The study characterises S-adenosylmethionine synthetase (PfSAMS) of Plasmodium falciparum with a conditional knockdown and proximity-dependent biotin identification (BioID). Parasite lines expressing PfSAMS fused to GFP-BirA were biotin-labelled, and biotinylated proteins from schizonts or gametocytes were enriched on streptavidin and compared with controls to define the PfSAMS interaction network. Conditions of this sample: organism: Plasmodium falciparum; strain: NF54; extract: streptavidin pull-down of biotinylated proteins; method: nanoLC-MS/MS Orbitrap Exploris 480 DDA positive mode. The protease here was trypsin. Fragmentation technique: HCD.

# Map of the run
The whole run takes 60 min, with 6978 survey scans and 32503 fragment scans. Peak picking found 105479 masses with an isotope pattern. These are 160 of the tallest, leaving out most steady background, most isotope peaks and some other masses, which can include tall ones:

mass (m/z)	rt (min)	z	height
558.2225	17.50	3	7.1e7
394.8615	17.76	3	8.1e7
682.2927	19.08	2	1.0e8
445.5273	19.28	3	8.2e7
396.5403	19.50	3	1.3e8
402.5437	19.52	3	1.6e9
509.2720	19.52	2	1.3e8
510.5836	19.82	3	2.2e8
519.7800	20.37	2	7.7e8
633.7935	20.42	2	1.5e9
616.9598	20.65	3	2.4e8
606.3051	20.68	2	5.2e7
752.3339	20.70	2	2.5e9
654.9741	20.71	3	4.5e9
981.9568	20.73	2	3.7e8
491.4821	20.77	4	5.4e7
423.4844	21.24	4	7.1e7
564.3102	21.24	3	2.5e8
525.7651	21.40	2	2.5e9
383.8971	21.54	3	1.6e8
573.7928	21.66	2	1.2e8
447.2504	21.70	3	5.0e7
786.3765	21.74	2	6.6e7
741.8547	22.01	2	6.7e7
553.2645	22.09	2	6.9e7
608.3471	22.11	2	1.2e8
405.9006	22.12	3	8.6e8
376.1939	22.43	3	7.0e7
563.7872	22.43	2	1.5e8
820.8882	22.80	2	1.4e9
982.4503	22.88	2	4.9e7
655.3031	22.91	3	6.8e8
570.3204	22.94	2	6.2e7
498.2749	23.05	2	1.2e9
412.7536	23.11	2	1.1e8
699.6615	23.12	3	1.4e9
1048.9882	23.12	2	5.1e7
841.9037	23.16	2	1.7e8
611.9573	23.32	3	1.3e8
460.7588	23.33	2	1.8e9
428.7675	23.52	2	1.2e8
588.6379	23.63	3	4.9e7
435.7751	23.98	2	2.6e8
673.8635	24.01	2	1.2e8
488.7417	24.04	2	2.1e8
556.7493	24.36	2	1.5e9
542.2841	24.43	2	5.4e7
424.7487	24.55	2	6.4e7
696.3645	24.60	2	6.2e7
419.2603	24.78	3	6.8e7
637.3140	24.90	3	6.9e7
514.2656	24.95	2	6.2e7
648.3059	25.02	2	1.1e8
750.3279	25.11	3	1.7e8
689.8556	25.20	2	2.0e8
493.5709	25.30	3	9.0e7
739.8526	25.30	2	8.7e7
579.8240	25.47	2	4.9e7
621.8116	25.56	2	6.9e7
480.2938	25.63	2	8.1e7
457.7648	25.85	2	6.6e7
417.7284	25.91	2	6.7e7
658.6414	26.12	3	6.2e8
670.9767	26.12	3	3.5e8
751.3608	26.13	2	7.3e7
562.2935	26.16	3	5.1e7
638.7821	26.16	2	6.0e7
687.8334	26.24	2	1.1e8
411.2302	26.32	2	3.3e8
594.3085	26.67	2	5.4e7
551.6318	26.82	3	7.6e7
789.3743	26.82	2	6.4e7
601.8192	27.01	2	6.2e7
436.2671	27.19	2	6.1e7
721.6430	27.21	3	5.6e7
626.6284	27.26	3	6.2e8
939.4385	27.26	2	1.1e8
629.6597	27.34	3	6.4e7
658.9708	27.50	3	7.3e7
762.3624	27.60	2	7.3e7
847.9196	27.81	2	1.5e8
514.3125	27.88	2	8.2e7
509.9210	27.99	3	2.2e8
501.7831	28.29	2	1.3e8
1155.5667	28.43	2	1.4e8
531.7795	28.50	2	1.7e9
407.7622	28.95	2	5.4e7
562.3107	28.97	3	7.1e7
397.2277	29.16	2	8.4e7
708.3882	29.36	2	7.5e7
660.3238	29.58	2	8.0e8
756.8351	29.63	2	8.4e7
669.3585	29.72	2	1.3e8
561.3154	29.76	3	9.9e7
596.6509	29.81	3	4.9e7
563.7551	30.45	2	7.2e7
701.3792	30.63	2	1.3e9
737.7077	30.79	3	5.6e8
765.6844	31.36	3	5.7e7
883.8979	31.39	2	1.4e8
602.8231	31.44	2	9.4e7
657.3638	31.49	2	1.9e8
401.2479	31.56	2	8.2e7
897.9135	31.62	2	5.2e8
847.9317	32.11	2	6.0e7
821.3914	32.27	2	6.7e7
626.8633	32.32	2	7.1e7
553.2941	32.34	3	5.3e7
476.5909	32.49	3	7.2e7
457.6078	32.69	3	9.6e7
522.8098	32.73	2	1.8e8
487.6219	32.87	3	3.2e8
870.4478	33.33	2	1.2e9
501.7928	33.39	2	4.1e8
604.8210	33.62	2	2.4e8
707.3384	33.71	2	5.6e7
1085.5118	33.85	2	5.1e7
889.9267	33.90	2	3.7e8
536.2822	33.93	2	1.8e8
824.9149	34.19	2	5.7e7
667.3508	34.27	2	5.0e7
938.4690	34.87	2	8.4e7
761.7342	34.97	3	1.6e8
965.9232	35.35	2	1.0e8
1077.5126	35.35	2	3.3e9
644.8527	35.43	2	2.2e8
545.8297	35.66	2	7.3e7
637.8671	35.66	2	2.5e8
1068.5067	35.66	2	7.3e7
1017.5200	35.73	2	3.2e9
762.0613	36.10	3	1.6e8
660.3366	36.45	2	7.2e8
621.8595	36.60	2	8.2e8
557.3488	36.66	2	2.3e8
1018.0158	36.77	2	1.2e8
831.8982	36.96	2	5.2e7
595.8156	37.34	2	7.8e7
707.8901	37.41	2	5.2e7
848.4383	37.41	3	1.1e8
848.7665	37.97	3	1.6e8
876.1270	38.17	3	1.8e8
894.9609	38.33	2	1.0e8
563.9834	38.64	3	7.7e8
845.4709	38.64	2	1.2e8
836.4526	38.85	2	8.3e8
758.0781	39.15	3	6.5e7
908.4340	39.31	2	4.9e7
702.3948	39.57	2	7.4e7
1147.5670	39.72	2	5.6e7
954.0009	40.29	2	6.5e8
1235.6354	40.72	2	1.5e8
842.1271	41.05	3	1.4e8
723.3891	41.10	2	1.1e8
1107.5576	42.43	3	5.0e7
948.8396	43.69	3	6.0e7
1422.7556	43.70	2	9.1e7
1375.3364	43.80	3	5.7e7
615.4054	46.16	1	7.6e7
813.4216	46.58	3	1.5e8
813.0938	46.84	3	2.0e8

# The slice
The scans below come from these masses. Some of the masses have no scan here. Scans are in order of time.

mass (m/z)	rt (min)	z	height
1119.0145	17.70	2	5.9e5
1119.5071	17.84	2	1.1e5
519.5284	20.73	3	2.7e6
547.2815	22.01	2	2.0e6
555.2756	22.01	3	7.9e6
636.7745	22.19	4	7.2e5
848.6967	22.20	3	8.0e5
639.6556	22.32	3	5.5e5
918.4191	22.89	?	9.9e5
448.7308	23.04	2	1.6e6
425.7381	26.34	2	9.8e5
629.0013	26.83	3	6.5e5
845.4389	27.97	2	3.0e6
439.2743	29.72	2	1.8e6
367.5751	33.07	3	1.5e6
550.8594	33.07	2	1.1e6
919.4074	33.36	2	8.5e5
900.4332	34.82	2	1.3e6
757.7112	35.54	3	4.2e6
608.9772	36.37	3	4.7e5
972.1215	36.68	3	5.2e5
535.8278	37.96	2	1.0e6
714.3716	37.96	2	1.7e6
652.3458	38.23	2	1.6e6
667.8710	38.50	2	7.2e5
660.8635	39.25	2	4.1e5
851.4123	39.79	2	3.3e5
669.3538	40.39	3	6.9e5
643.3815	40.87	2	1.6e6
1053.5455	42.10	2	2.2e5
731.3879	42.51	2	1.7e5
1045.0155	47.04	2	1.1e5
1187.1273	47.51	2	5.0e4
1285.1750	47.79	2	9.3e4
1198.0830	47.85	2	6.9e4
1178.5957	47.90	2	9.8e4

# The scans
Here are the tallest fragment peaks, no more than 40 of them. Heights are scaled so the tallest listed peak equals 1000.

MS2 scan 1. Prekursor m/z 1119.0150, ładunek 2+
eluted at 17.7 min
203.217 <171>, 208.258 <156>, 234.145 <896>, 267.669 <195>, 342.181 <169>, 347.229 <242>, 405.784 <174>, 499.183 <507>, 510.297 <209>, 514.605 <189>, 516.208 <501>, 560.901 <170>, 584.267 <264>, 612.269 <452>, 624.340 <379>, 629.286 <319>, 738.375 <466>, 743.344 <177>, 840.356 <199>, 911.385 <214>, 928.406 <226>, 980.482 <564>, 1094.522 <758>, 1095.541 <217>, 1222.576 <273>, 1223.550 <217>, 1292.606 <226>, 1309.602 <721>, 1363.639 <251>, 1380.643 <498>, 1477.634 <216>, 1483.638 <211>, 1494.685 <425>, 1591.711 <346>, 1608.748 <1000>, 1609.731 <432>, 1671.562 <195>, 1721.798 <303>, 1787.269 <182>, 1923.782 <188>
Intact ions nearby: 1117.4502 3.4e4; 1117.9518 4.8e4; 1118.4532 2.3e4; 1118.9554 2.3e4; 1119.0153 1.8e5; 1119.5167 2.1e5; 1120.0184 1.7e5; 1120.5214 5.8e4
Peptide call: ADTNNINNASQNNQNNYISK - confident, 99%
Peak labels:
y2: 234.145
y3: 347.229
y4: 510.297
y5: 624.340
y6: 738.375
y8: 980.482
y9: 1094.522
y10: 1222.576
y11: 1309.602
y12: 1380.643
y13: 1494.685
y14: 1608.748
y15: 1721.798
b5: 516.208
b6: 629.286
b7: 743.344
b9: 928.406
y11-17: 1292.606
y12-17: 1363.639
y14-17: 1591.711
b5-17: 499.183
b6-17: 612.269
b8-17: 840.356
b9-17: 911.385

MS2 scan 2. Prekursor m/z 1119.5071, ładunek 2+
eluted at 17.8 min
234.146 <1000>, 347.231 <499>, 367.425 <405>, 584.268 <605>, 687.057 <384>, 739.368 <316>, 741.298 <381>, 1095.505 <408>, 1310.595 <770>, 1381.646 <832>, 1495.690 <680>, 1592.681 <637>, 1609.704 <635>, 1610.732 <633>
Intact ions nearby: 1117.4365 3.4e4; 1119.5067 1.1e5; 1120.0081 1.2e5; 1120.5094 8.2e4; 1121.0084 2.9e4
Against scan 1, this peptide measures about 0.98 Da heavier. Shared peaks include that scan's y2 and y3. Shifted by that mass: that scan's y6 to 739.368, y9 to 1095.505, y11 to 1310.595, y12 to 1381.646, y13 to 1495.690.
Peptide call: ADTNNINNASQNNQN[+0.9840]NYISK - tentative, 60%; or ADTNNINNASQNNQNN[+0.9840]YISK - doubtful, 30%
Peak labels (first sequence):
y2: 234.146
y3: 347.231
y6: 739.368
y9: 1095.505
y11: 1310.595
y12: 1381.646
y13: 1495.690
y14: 1609.704
y14-17: 1592.681

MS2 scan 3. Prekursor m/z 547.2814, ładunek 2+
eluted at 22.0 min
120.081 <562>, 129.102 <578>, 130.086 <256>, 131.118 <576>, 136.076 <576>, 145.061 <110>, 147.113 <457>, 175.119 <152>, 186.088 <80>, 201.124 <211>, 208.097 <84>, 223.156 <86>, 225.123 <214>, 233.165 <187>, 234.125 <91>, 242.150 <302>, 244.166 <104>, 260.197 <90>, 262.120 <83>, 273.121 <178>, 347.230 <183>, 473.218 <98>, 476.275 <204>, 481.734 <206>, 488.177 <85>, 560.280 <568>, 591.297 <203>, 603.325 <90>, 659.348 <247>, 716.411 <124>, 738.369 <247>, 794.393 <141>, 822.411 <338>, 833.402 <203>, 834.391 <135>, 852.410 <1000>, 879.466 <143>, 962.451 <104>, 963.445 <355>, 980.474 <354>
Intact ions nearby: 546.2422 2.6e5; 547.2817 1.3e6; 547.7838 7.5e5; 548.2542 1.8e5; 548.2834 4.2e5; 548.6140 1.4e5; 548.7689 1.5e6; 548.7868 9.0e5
Peptide call: IQNFDESIK - confident, 99%
Peak labels:
y1: 147.113
y2: 260.197
y3: 347.230
y4: 476.275
y5: 591.297
y6: 738.369
y7: 852.410
y8: 980.474
b2: 242.150
y1-18: 129.102
y1-17: 130.086
y7-18: 834.391
y8-18: 962.451
y8-17: 963.445
y8-18^2+: 481.734
b2-17: 225.123
internal SI: 201.124
internal NF-28: 234.125
internal NF: 262.120
Imm-F: 120.081

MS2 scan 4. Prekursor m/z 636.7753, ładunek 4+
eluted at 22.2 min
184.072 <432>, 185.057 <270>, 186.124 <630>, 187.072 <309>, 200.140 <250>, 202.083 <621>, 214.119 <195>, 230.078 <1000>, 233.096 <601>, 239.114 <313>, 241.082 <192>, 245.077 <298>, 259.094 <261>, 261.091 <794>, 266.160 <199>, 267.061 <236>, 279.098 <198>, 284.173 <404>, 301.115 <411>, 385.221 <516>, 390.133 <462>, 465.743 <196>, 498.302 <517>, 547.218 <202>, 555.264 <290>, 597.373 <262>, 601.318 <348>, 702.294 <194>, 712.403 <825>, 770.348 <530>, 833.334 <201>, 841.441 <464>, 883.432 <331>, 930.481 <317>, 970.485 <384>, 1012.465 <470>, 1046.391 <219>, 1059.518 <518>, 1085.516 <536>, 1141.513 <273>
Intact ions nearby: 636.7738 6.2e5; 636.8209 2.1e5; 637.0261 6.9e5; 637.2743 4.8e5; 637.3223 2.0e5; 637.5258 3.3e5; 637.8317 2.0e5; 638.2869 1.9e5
Peptide call: NDAYMKEEGEEYDEEDVITHK - confident, 99%
Peak labels:
y2: 284.173
y3: 385.221
y4: 498.302
y5: 597.373
y6: 712.403
y7: 841.441
y8: 970.485
y9: 1085.516
b2: 230.078
b3: 301.115
y2-18: 266.160
a2: 202.083

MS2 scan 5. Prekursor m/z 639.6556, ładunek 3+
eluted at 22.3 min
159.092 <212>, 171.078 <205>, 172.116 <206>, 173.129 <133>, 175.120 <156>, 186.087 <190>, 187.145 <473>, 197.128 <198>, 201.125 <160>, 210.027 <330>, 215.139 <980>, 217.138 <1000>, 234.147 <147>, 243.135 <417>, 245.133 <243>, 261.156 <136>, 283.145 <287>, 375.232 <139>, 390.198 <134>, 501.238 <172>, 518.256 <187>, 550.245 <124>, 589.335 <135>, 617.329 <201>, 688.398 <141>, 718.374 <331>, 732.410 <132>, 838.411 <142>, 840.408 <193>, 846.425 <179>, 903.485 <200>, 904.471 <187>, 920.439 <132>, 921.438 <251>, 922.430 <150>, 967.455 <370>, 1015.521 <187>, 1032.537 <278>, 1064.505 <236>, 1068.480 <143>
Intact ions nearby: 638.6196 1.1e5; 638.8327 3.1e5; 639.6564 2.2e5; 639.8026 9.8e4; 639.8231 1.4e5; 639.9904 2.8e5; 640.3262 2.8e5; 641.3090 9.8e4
Peptide call: ELIDEKENDLTVQENK - fairly confident, 90%
Peak labels:
y2: 261.156
y3: 390.198
y4: 518.256
y5: 617.329
y6: 718.374
b2: 243.135
y4-17: 501.238
b7-17: 840.408
b9-18: 1068.480
a2: 215.139

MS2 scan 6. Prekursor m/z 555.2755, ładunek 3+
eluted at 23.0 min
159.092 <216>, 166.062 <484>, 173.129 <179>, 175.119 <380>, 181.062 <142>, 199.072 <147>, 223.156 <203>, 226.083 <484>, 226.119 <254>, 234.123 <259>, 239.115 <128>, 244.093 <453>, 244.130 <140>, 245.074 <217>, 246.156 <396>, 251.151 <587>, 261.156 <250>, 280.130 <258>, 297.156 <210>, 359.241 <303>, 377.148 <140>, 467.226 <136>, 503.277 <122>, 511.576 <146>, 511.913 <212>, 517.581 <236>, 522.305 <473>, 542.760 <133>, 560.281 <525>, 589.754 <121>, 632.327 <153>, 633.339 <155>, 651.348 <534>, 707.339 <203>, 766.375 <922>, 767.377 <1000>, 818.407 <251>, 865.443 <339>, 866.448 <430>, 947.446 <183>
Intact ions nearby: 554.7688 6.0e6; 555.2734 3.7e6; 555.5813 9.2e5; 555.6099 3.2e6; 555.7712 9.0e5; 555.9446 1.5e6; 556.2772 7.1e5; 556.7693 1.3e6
Peptide call: IHTVEHEWEELNK - confident, 99%
Peak labels:
y2: 261.156
y5: 632.327
y6: 818.407
y7: 947.446
y8^2+: 542.760
y11^2+: 707.339
y12^3+: 517.581
b2: 251.151
y2-17: 244.130
a2: 223.156
internal HTVE: 467.226
Imm-W: 159.092
Probably co-isolated: ENVDEYLAR (2+, m/z 554.77): y1 175.119, b2 244.093, y2 246.156, y3 359.241, y4 522.305, y5 651.348, y6 766.375, y7 865.443

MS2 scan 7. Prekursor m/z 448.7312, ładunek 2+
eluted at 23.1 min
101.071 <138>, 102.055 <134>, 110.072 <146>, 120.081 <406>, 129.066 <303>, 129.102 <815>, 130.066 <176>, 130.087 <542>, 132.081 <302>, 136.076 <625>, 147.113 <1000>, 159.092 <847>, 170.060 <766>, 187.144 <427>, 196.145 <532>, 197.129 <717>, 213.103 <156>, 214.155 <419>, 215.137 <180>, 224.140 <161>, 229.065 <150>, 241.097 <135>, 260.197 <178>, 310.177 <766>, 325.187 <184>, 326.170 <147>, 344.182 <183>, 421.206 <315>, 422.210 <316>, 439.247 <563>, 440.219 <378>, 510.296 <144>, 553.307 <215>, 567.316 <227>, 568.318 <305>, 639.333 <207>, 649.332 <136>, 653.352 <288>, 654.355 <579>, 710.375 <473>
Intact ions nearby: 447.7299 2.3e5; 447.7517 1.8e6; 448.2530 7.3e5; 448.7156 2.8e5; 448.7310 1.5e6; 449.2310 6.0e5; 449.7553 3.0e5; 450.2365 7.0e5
Peptide call: WAESYIK - fairly confident, 95%
Peak labels:
y1: 147.113
y2: 260.197
y4: 510.296
y5: 639.333
y6: 710.375
y1-18: 129.102
y1-17: 130.087
p-17^2+: 440.219
Imm-E: 102.055
Imm-Y: 136.076
Imm-W: 159.092

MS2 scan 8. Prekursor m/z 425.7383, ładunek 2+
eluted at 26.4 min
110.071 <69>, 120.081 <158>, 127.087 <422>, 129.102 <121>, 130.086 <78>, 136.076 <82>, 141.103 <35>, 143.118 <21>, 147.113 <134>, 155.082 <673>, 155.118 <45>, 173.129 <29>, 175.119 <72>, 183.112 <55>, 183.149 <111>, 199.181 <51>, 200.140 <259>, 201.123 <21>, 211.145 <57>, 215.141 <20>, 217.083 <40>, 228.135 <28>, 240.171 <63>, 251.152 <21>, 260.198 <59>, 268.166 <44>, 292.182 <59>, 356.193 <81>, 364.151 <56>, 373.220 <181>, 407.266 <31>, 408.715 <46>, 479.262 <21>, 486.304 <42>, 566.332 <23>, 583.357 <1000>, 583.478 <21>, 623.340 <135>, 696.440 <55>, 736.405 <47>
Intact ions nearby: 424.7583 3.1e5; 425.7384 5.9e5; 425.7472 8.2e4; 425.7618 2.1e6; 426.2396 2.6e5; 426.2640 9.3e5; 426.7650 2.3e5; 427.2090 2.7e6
Peptide call: NISEFIK - fairly confident, 90%
Peak labels:
y1: 147.113
y2: 260.198
y3: 407.266
y5: 623.340
b2: 228.135
y1-18: 129.102
y1-17: 130.086
a2: 200.140
Imm-F: 120.081

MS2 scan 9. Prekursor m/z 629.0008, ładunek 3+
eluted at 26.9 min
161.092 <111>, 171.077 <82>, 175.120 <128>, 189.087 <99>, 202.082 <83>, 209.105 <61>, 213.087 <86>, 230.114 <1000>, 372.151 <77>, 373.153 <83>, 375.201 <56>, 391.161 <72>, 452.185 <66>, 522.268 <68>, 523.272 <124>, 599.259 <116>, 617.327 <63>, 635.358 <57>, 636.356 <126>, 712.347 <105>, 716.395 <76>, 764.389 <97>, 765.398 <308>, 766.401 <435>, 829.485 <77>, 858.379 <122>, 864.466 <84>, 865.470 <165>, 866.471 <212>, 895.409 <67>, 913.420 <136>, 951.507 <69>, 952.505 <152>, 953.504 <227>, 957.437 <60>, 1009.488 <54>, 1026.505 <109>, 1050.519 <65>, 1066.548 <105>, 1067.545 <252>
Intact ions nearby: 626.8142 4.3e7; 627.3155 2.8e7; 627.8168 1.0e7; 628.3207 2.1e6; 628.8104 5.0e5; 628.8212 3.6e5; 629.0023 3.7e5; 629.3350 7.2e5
Peptide call: LSNHYNEVVLVNENIK - fairly confident, 90%
Peak labels:
y5: 617.327
y6: 716.395
y7: 829.485
b7: 858.379
b8: 957.437

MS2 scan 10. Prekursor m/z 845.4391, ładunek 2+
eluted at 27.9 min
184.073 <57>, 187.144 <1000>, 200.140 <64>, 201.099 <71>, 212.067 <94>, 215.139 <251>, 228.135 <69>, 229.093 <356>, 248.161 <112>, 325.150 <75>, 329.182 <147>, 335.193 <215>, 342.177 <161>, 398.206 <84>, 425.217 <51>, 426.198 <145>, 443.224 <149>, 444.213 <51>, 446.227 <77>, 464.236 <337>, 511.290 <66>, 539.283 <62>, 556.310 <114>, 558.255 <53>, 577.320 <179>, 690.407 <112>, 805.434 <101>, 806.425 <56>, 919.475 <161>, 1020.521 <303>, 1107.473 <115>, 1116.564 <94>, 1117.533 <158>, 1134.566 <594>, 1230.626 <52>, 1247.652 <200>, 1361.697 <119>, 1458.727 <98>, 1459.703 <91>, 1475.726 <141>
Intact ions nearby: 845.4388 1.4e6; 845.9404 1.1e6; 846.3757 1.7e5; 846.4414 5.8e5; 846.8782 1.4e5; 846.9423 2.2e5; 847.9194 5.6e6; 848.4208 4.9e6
Peptide call: TINNLNTNDLIESTK - confident, 99%
Peak labels:
y2: 248.161
y3: 335.193
y4: 464.236
y5: 577.320
y6: 690.407
y7: 805.434
y8: 919.475
y9: 1020.521
y10: 1134.566
y11: 1247.652
y12: 1361.697
y13: 1475.726
b2: 215.139
b3: 329.182
b4: 443.224
b5: 556.310
y4-18: 446.227
y10-18: 1116.564
y10-17: 1117.533
y11-17: 1230.626
b4-18: 425.217
b4-17: 426.198
b5-17: 539.283
a2: 187.144
internal IN-28: 200.140
internal NN-28: 201.099
internal IN: 228.135
internal NN: 229.093
internal INN: 342.177
internal TNDL: 444.213

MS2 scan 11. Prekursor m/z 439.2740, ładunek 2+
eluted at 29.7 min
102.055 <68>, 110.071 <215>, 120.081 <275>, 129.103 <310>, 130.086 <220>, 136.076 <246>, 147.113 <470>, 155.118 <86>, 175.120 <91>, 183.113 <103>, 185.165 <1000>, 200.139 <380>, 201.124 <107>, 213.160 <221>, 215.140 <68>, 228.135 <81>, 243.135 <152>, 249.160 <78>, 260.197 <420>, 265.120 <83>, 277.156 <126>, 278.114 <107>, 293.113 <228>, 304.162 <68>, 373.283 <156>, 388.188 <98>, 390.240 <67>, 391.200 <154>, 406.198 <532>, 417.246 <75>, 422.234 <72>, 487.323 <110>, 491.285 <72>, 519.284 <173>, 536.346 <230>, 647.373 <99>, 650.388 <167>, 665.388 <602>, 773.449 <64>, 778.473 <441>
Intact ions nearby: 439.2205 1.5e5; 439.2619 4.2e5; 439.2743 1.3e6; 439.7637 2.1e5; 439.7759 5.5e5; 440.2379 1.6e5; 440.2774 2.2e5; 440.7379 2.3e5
Peptide call: VLEYLIK - fairly confident, 90%; or VIEYLLK - doubtful, 10%
Peak labels (first sequence):
y1: 147.113
y2: 260.197
y3: 373.283
y4: 536.346
y5: 665.388
y6: 778.473
b2: 213.160
y1-18: 129.103
y1-17: 130.086
y5-18: 647.373
a2: 185.165
internal LE-28: 215.140
internal LE: 243.135
internal YL-28: 249.160
internal EY-28: 265.120
internal YL: 277.156
internal EY: 293.113
internal LEY-18: 388.188
internal YLI: 390.240
internal LEY: 406.198
internal LEYL: 519.284
Imm-E: 102.055
Imm-Y: 136.076

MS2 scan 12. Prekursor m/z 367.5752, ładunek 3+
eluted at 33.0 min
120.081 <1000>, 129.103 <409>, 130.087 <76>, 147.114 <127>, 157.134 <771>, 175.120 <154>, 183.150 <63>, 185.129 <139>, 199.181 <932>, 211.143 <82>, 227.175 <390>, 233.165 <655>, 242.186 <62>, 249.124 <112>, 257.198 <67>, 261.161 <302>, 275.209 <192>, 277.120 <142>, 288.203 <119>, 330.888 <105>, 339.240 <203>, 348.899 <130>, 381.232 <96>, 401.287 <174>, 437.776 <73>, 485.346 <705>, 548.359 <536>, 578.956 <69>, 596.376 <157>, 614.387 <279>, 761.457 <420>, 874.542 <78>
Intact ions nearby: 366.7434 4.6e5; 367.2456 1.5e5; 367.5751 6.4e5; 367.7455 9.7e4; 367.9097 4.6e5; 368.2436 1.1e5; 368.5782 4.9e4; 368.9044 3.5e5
Peptide call: LLLFEPLKK - confident, 99%
Peak labels:
y1: 147.114
y2: 275.209
y4: 485.346
y5: 614.387
y6: 761.457
y6^2+: 381.232
y7: 874.542
y7^2+: 437.776
b2: 227.175
y1-18: 129.103
y1-17: 130.087
y2-18: 257.198
y5-18: 596.376
a2: 199.181
internal PL-28: 183.150
internal PL: 211.143
internal LF-28: 233.165
internal LK: 242.186
internal FE-28: 249.124
internal LF: 261.161
internal FE: 277.120
internal PLK: 339.240
Imm-F: 120.081

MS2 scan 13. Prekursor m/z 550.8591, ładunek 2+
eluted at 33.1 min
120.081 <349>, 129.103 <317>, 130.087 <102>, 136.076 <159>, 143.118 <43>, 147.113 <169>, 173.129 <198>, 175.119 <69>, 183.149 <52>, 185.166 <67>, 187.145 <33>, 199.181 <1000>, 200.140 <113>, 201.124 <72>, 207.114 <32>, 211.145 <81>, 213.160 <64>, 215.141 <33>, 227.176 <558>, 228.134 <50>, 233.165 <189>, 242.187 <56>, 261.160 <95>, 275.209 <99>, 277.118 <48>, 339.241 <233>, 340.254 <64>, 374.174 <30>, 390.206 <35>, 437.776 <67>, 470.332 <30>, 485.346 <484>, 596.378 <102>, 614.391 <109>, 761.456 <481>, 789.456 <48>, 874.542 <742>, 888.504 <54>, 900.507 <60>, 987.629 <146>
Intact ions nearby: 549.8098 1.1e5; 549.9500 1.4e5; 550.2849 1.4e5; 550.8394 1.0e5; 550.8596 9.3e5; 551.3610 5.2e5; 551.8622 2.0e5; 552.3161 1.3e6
Same neutral mass as scan 12, at another charge and at about the same time. The peaks in common include that scan's b2, y1, y2, y4, y5, y6, y7 and y7^2+.
Peptide call: LLLFEPLKK - confident, 99%
Peak labels:
y1: 147.113
y2: 275.209
y4: 485.346
y5: 614.391
y6: 761.456
y7: 874.542
y7^2+: 437.776
y8: 987.629
b2: 227.176
y1-18: 129.103
y1-17: 130.087
y5-18: 596.378
a2: 199.181
internal PL-28: 183.149
internal PL: 211.145
internal LF-28: 233.165
internal LK: 242.187
internal LF: 261.160
internal FE: 277.118
internal PLK: 339.241
internal FEP: 374.174
internal LFE: 390.206
Imm-F: 120.081

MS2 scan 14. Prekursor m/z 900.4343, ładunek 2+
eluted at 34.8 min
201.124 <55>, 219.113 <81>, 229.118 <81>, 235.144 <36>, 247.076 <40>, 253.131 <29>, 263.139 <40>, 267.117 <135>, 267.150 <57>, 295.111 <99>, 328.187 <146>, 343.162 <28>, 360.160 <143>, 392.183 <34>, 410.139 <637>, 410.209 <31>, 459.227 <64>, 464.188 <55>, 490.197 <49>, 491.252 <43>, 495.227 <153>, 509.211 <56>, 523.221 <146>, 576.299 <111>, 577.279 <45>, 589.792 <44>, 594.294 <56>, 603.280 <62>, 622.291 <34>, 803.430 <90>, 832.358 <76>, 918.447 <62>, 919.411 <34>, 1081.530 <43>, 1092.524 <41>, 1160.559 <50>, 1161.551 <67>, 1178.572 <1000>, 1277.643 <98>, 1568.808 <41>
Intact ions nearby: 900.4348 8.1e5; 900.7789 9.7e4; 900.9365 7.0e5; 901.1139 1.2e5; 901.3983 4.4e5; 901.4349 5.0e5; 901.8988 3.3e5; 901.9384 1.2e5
Peptide call: YMDLVPYDNINDSLK - confident, 99%
Peak labels:
y5: 576.299
y7: 803.430
y8: 918.447
y9: 1081.530
y10: 1178.572
y10^2+: 589.792
y11: 1277.643
b2: 295.111
b3: 410.139
b4: 523.221
b5: 622.291
y10-18: 1160.559
y10-17: 1161.551
a2: 267.117
a4: 495.227
a5: 594.294
internal SL: 201.124
internal DL: 229.118
internal MD: 247.076
internal DLV: 328.187
internal DNI: 343.162
internal MDL: 360.160
internal MDLV: 459.227
internal PYDN: 490.197
internal PYDNI: 603.280

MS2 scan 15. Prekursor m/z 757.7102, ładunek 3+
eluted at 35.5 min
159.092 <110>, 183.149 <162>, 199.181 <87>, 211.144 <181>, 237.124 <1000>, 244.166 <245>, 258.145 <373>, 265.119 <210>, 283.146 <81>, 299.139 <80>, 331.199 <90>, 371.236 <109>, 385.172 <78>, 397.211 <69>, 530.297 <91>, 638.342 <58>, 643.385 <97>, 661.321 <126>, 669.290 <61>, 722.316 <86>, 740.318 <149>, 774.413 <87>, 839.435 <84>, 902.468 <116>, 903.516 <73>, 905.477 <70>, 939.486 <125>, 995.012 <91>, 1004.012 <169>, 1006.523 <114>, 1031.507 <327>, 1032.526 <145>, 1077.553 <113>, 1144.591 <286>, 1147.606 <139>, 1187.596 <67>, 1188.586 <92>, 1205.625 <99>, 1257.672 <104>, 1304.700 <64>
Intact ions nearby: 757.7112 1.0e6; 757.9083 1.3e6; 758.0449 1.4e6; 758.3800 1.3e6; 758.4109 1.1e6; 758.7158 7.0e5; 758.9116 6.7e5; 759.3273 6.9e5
Peptide call: TYESLESWKDEFLIQASPK - confident, 99%
Peak labels:
y2: 244.166
y3: 331.199
y5: 530.297
y6: 643.385
y10: 1147.606
y14^2+: 839.435
y16^2+: 939.486
y17^2+: 1004.012
b2: 265.119
y11-18: 1257.672
y17-18^2+: 995.012
a2: 237.124
Imm-W: 159.092
Probably co-isolated: SGLLLEQITYSYK (2+, m/z 757.91): b3 258.145, y3 397.211, y5 661.321, y7 902.468, y8 1031.507, y9 1144.591

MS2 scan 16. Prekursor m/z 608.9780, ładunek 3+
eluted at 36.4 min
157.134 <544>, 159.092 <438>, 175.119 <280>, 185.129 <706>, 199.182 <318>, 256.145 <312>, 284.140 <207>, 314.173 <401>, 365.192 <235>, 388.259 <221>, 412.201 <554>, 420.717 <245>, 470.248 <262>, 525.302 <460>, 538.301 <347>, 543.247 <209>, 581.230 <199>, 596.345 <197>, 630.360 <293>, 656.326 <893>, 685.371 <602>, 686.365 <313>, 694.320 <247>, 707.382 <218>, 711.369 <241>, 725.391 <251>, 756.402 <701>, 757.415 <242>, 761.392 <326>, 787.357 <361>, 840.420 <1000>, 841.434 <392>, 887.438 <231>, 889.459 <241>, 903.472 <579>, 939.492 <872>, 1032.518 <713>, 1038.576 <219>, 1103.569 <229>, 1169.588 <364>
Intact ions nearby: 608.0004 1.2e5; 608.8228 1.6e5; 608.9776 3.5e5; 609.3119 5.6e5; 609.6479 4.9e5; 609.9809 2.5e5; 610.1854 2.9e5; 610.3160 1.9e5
Peptide call: MPWQLMVVDEAHQLK - confident, 99%
Peak labels:
y3: 388.259
y5: 596.345
y6: 725.391
y7: 840.420
y7^2+: 420.717
y8: 939.492
y8^2+: 470.248
y9: 1038.576
y10: 1169.588
b4: 543.247
b5: 656.326
b6: 787.357
y6-18: 707.382
y7-17^2+: 412.201
internal PW-28: 256.145
internal PW: 284.140
internal VVD: 314.173
Imm-W: 159.092

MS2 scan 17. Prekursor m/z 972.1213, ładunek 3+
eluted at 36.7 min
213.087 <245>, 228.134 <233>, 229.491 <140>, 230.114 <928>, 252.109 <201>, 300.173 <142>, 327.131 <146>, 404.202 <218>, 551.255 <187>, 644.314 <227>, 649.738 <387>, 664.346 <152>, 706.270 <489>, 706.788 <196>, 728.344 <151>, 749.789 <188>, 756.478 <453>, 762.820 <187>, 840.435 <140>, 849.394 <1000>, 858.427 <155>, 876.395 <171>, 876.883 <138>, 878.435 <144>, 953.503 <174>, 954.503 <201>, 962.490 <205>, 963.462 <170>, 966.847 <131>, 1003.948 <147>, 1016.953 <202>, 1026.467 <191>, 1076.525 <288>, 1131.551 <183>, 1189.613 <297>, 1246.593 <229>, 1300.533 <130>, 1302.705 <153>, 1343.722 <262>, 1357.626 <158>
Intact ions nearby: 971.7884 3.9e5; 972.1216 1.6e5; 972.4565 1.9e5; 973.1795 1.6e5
Peptide call: LSPDNC[+57.0215]ESDVDHELIINIPFNSPC[+57.0215]K at M+1 - fairly confident, 85%
Peak labels:
y3: 404.202
y7: 849.394
y8: 962.490
y9: 1076.525
y10: 1189.613
y11: 1302.705
b13^2+: 749.789
b22-18^2+: 1246.593
internal PDN: 327.131

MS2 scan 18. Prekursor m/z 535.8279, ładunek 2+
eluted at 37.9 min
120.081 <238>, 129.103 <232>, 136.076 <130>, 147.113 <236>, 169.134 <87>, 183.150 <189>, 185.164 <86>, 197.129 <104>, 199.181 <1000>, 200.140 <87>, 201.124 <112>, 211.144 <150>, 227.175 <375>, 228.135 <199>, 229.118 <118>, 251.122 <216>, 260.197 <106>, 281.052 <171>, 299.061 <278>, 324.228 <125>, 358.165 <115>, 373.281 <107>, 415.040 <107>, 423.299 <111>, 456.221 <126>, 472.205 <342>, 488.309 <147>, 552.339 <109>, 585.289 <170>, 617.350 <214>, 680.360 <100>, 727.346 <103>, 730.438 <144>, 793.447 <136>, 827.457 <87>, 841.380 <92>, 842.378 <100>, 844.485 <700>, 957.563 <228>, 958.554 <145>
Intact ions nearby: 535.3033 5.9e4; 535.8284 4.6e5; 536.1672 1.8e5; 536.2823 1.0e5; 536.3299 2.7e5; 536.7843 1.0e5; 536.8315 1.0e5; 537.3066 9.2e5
Peptide call: ILNIEDIIK - confident, 99%
Peak labels:
y1: 147.113
y2: 260.197
y3: 373.281
y4: 488.309
y5: 617.350
y6: 730.438
y7: 844.485
y8: 957.563
b2: 227.175
y1-18: 129.103
y7-17: 827.457
b6-18: 680.360
b7-18: 793.447
a2: 199.181
internal LN-28: 200.140
internal DI-28: 201.124
internal LN: 228.135
internal DI: 229.118
internal NIED: 472.205

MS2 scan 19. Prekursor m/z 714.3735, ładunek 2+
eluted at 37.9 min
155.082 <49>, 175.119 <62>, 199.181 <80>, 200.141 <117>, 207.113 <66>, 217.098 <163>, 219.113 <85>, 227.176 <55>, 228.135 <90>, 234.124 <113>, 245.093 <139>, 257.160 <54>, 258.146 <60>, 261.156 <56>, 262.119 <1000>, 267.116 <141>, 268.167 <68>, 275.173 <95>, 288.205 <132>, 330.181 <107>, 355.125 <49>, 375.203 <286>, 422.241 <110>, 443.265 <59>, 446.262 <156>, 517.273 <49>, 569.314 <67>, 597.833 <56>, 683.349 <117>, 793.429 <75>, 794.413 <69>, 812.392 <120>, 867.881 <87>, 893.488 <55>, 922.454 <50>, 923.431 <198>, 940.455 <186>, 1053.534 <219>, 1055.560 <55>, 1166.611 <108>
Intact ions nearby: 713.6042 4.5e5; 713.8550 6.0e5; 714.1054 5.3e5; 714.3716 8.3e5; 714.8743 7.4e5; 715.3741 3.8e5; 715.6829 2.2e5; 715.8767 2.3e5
Peptide call: FNLLQENFFQK - confident, 99%
Peak labels:
y2: 275.173
y3: 422.241
y4: 569.314
y5: 683.349
y6: 812.392
y7: 940.455
y8: 1053.534
y9: 1166.611
b2: 262.119
b3: 375.203
y2-18: 257.160
y2-17: 258.146
y7-18: 922.454
y7-17: 923.431
b2-17: 245.093
a2: 234.124
internal LL-28: 199.181
internal NL-28: 200.141
internal LL: 227.176
internal NL: 228.135

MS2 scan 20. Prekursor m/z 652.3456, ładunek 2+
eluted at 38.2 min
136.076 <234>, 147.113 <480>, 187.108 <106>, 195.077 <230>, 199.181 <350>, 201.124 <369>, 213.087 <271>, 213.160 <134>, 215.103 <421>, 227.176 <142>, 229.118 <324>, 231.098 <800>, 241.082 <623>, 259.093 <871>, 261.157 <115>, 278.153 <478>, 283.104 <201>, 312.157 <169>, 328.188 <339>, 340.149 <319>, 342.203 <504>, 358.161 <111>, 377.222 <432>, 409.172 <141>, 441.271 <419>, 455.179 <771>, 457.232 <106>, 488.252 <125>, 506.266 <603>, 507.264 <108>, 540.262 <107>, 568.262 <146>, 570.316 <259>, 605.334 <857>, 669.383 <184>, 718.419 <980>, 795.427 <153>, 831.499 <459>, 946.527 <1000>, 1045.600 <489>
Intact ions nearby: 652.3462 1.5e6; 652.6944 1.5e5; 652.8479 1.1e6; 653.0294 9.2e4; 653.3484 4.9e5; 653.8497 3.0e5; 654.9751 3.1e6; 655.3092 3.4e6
Peptide call: EEVDLLVEVMK - confident, 99%
Peak labels:
y1: 147.113
y2: 278.153
y3: 377.222
y4: 506.266
y5: 605.334
y6: 718.419
y7: 831.499
y8: 946.527
y9: 1045.600
b2: 259.093
b3: 358.161
y4-18: 488.252
b2-18: 241.082
b3-18: 340.149
b4-18: 455.179
b5-18: 568.262
a2: 231.098
internal VD-28: 187.108
internal LL-28: 199.181
internal EV-28: 201.124
internal LV: 213.160
internal VD: 215.103
internal LL: 227.176
internal EV: 229.118
internal VDL: 328.188
internal DLL: 342.203
internal VDLL: 441.271
internal EVDL: 457.232

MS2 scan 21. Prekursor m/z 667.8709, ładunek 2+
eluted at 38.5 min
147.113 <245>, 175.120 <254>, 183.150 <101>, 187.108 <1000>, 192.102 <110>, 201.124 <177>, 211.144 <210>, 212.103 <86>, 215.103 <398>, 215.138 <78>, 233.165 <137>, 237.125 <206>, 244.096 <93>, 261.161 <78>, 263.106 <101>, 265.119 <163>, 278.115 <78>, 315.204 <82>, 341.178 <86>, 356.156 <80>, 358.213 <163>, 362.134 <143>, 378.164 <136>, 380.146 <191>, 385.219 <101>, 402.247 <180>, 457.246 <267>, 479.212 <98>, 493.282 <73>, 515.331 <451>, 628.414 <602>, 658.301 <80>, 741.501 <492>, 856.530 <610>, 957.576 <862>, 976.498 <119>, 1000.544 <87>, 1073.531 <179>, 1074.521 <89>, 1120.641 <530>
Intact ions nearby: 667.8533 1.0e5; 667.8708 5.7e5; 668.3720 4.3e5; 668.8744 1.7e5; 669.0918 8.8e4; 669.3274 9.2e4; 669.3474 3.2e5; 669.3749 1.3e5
Peptide call: DVYTDIIINIR - confident, 99%
Peak labels:
y1: 175.120
y3: 402.247
y4: 515.331
y5: 628.414
y6: 741.501
y7: 856.530
y8: 957.576
y9: 1120.641
b2: 215.103
b3: 378.164
b4: 479.212
y3-17: 385.219
a2: 187.108
internal YT-28: 237.125
internal YT: 265.119
internal YTD-18: 362.134
internal YTD: 380.146

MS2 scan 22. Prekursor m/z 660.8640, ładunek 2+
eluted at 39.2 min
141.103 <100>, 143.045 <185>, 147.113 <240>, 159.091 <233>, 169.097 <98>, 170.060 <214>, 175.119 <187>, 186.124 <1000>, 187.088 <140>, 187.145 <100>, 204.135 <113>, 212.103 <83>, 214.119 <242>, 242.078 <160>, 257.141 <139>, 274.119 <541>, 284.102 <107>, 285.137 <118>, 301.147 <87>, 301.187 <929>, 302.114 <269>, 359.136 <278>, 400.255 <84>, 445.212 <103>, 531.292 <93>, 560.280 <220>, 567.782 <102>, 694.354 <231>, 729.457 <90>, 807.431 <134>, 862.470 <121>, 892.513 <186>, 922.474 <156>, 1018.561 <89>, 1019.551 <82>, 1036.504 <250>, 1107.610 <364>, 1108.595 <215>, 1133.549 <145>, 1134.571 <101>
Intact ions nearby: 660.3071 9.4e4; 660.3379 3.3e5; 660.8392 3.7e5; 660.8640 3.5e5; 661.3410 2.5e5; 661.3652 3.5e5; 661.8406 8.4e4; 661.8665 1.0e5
Peptide call: NVSQYLENLLK - confident, 99%
Peak labels:
y1: 147.113
y6: 729.457
y7: 892.513
y9: 1107.610
b2: 214.119
b3: 301.147
a2: 186.124
Probably co-isolated: DWGVDVFTVPGK (2+, m/z 660.34): y2 204.135, y3 301.187, b2 302.114, b3 359.136, y4 400.255, y8 862.470, y10 1018.561

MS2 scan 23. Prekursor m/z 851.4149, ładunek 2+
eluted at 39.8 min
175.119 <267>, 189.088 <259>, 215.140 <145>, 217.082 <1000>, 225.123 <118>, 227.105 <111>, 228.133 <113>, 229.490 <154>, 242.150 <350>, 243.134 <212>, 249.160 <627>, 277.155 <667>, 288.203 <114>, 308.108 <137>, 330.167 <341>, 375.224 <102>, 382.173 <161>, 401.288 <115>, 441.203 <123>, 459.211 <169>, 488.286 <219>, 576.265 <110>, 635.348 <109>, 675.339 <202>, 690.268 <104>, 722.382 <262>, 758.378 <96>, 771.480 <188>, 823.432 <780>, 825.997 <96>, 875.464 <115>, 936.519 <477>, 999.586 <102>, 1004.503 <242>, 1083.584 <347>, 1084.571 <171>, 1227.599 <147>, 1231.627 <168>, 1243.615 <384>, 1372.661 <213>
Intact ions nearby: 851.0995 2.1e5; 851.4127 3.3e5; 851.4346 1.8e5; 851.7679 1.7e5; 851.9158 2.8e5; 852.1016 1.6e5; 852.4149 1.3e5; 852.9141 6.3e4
Peptide call: SELEC[+57.0215]FITSFNNLK - confident, 99%
Peak labels:
y4: 488.286
y5: 635.348
y6: 722.382
y7: 823.432
y8: 936.519
y9: 1083.584
y10: 1243.615
y11: 1372.661
b2: 217.082
b3: 330.167
b4: 459.211
b4-18: 441.203
a2: 189.088
internal IT: 215.140
internal EL-18: 225.123
internal NL: 228.133
internal EL: 243.134
internal C[+57.0215]F: 308.108
Probably co-isolated: YLIQITDMDNLNIETVHYLDK (3+, m/z 851.10): b2 277.155, y3 375.224, y7 875.464, y8 1004.503, y10 1231.627

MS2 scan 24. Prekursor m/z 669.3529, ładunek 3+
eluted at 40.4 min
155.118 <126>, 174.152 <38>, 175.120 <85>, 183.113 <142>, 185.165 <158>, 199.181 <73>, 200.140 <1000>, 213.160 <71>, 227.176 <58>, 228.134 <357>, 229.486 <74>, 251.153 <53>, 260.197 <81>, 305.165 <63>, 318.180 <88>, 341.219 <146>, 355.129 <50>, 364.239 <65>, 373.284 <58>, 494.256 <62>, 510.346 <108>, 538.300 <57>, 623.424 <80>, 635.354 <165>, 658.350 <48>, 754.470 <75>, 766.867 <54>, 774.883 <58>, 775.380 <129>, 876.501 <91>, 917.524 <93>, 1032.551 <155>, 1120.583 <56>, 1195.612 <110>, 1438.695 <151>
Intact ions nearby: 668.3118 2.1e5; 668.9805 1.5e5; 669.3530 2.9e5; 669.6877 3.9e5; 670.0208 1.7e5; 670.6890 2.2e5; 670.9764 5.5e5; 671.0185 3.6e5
Peptide call: NILVQNEYDYMLHLIK - confident, 99%
Peak labels:
y2: 260.197
y3: 373.284
y4: 510.346
y5: 623.424
y6: 754.470
y7: 917.524
y8: 1032.551
y9: 1195.612
y11: 1438.695
b2: 228.134
b3: 341.219
y12-18^2+: 774.883
y12-17^2+: 775.380
a2: 200.140
internal LV-28: 185.165
internal IL-28: 199.181
internal LV: 213.160
internal IL: 227.176

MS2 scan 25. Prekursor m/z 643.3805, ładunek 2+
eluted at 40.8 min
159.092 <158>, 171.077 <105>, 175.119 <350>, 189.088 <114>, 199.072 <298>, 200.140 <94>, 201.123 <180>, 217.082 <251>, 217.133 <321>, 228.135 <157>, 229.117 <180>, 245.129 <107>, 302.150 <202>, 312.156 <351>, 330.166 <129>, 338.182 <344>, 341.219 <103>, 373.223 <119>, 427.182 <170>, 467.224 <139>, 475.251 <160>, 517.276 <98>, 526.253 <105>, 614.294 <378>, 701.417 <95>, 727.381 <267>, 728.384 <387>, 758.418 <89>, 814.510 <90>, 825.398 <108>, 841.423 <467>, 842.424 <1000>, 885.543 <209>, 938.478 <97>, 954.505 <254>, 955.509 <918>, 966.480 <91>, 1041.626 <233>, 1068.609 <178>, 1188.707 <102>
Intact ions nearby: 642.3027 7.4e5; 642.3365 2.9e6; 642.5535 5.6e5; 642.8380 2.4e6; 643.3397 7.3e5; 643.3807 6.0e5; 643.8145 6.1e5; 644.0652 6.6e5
Peptide call: PFGVALLIGGVDK - fairly confident, 95%; or PFGGLIRDVRR - doubtful, 5%
Peak labels (first sequence):
y5: 475.251
y7: 701.417
y8: 814.510
y9: 885.543
y11: 1041.626
y12: 1188.707
b2: 245.129
b3: 302.150
a2: 217.133

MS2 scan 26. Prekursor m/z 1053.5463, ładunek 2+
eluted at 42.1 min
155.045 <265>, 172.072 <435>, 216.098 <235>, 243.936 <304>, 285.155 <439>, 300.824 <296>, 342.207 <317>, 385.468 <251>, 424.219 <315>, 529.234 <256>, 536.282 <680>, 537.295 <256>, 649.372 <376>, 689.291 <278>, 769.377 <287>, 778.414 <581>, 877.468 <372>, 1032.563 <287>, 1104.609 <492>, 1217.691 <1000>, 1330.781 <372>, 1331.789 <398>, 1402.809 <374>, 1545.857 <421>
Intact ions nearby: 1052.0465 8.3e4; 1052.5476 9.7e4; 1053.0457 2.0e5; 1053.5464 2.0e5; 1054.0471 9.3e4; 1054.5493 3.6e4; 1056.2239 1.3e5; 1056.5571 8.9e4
Peptide call: GNIC[+57.0215]DGSAILNLVEINQFK at M+1 - confident, 99%
Peak labels:
y4: 536.282
y5: 649.372
y6: 778.414
y7: 877.468
y9: 1104.609
y10: 1217.691
y11: 1330.781
y14: 1545.857
b2: 172.072
b3: 285.155
b2-17: 155.045
internal GSA: 216.098
y11 iso1: 1331.789

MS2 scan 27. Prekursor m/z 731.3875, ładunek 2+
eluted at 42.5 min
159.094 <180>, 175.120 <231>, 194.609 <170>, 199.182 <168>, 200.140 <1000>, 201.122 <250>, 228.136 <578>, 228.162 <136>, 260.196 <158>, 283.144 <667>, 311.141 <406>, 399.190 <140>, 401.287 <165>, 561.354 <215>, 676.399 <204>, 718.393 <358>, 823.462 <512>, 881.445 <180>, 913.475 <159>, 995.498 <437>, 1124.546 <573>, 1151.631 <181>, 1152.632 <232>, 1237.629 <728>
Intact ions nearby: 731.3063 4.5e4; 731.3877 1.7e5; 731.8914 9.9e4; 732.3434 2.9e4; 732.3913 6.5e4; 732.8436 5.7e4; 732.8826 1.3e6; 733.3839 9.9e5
Peptide call: YFTNIFDTLSLK - fairly confident, 90%
Peak labels:
y2: 260.196
y5: 561.354
y6: 676.399
y7: 823.462
y10: 1151.631
b2: 311.141
a2: 283.144
y10 iso1: 1152.632

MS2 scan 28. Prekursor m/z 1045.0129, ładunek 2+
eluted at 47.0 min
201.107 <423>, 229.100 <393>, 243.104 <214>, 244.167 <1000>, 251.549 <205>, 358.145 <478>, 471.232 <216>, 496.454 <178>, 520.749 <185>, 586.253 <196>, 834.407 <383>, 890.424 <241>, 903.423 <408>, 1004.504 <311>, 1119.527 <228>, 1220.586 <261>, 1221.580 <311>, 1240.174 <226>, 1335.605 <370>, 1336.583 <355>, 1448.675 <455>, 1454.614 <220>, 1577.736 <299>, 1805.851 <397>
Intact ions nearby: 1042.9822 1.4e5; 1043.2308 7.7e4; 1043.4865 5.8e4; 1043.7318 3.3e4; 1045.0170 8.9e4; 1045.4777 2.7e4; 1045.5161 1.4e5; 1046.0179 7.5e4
Peptide call: IGIPMELDTDGIWC[+57.0215]MLPK - confident, 99%
Peak labels:
y2: 244.167
y6: 834.407
y8: 1004.504
y9: 1119.527
y10: 1220.586
y11: 1335.605
y12: 1448.675
y13: 1577.736
y15: 1805.851
y15^2+: 903.423
internal PM-28: 201.107
internal PM: 229.100
internal PME: 358.145
internal IPME: 471.232
internal PMELD: 586.253
y10 iso1: 1221.580

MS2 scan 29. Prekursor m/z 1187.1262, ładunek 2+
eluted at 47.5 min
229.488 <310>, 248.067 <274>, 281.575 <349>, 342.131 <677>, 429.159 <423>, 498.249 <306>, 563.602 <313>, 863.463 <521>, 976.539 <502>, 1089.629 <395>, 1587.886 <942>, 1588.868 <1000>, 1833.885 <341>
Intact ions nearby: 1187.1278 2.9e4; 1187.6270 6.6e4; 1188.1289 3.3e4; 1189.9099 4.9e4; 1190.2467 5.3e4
Peptide call: LISPEDMPSNSIILFLENNVK - tentative, 60%
Peak labels:
y7: 863.463
y8: 976.539
y9: 1089.629
y14: 1587.886
internal PED: 342.131
internal SPED: 429.159

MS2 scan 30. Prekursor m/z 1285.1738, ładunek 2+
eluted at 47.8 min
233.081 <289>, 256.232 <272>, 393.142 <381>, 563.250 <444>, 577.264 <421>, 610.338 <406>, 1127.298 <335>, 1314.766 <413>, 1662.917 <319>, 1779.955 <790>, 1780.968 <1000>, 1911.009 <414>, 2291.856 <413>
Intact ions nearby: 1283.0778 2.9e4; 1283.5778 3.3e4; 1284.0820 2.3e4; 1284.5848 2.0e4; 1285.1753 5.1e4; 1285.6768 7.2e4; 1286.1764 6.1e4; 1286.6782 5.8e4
Peptide call: AVDNYINPNVWIYQYLLLETK - tentative, 60%
Peak labels:
y14: 1779.955
b5: 563.250
internal DNY: 393.142
internal PNVWI: 610.338
y14 iso1: 1780.968

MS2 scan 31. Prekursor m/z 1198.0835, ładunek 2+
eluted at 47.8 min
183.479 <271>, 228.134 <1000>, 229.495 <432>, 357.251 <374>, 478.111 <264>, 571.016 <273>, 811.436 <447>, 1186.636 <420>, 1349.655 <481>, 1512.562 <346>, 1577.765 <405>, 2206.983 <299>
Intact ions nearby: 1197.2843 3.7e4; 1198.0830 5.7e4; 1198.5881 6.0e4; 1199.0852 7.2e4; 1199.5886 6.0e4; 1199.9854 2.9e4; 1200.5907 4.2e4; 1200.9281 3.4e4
Peptide call: INLSEC[+57.0215]TDIYDFIGSYFPIK - fairly confident, 90%
Peak labels:
y3: 357.251
y7: 811.436
y10: 1186.636
y11: 1349.655
y13: 1577.765
b2: 228.134

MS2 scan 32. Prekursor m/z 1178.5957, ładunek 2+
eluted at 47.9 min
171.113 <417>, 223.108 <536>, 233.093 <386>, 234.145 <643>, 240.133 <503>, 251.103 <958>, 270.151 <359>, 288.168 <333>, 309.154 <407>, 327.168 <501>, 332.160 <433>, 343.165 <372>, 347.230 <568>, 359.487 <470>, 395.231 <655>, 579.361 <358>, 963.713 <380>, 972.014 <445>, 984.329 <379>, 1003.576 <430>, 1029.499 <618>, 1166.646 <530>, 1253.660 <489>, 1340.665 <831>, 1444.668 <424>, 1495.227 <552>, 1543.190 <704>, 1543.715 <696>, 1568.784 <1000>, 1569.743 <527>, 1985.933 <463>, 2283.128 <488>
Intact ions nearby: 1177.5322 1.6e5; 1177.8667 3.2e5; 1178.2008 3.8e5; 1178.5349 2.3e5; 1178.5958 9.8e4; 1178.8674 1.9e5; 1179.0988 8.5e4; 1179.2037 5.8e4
Peptide call: GSLLGC[+57.0215]SIDISSVLDMEAITFK - fairly confident, 90%
Peak labels:
y3: 395.231
y5: 579.361
y11: 1253.660
y12: 1340.665
y14: 1568.784
y18: 1985.933
b3-18: 240.133

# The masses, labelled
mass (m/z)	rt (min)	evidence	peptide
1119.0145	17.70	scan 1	ADTNNINNASQNNQNNYISK
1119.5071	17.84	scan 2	ADTNNINNASQNNQN[+0.9840]NYISK (site uncertain)
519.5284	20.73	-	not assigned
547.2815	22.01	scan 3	IQNFDESIK
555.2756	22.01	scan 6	IHTVEHEWEELNK
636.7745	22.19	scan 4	NDAYMKEEGEEYDEEDVITHK
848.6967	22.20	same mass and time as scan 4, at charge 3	NDAYMKEEGEEYDEEDVITHK
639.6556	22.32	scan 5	ELIDEKENDLTVQENK
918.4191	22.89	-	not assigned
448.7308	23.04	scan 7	WAESYIK
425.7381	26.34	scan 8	NISEFIK
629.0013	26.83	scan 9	LSNHYNEVVLVNENIK
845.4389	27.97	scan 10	TINNLNTNDLIESTK
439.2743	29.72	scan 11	VLEYLIK
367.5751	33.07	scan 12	LLLFEPLKK
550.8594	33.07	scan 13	LLLFEPLKK
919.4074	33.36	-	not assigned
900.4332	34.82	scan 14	YMDLVPYDNINDSLK
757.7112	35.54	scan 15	TYESLESWKDEFLIQASPK
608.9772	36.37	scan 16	MPWQLMVVDEAHQLK
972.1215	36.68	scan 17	LSPDNC[+57.0215]ESDVDHELIINIPFNSPC[+57.0215]K at M+1
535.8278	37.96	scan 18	ILNIEDIIK
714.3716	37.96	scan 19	FNLLQENFFQK
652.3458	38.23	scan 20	EEVDLLVEVMK
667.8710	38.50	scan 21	DVYTDIIINIR
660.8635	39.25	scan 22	NVSQYLENLLK
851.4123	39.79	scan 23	SELEC[+57.0215]FITSFNNLK
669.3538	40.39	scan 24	NILVQNEYDYMLHLIK
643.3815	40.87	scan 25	PFGVALLIGGVDK
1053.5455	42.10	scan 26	GNIC[+57.0215]DGSAILNLVEINQFK at M+1
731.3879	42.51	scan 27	YFTNIFDTLSLK
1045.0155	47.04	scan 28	IGIPMELDTDGIWC[+57.0215]MLPK
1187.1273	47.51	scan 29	LISPEDMPSNSIILFLENNVK (uncertain)
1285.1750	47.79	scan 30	AVDNYINPNVWIYQYLLLETK (uncertain)
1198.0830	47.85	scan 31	INLSEC[+57.0215]TDIYDFIGSYFPIK
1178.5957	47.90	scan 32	GSLLGC[+57.0215]SIDISSVLDMEAITFK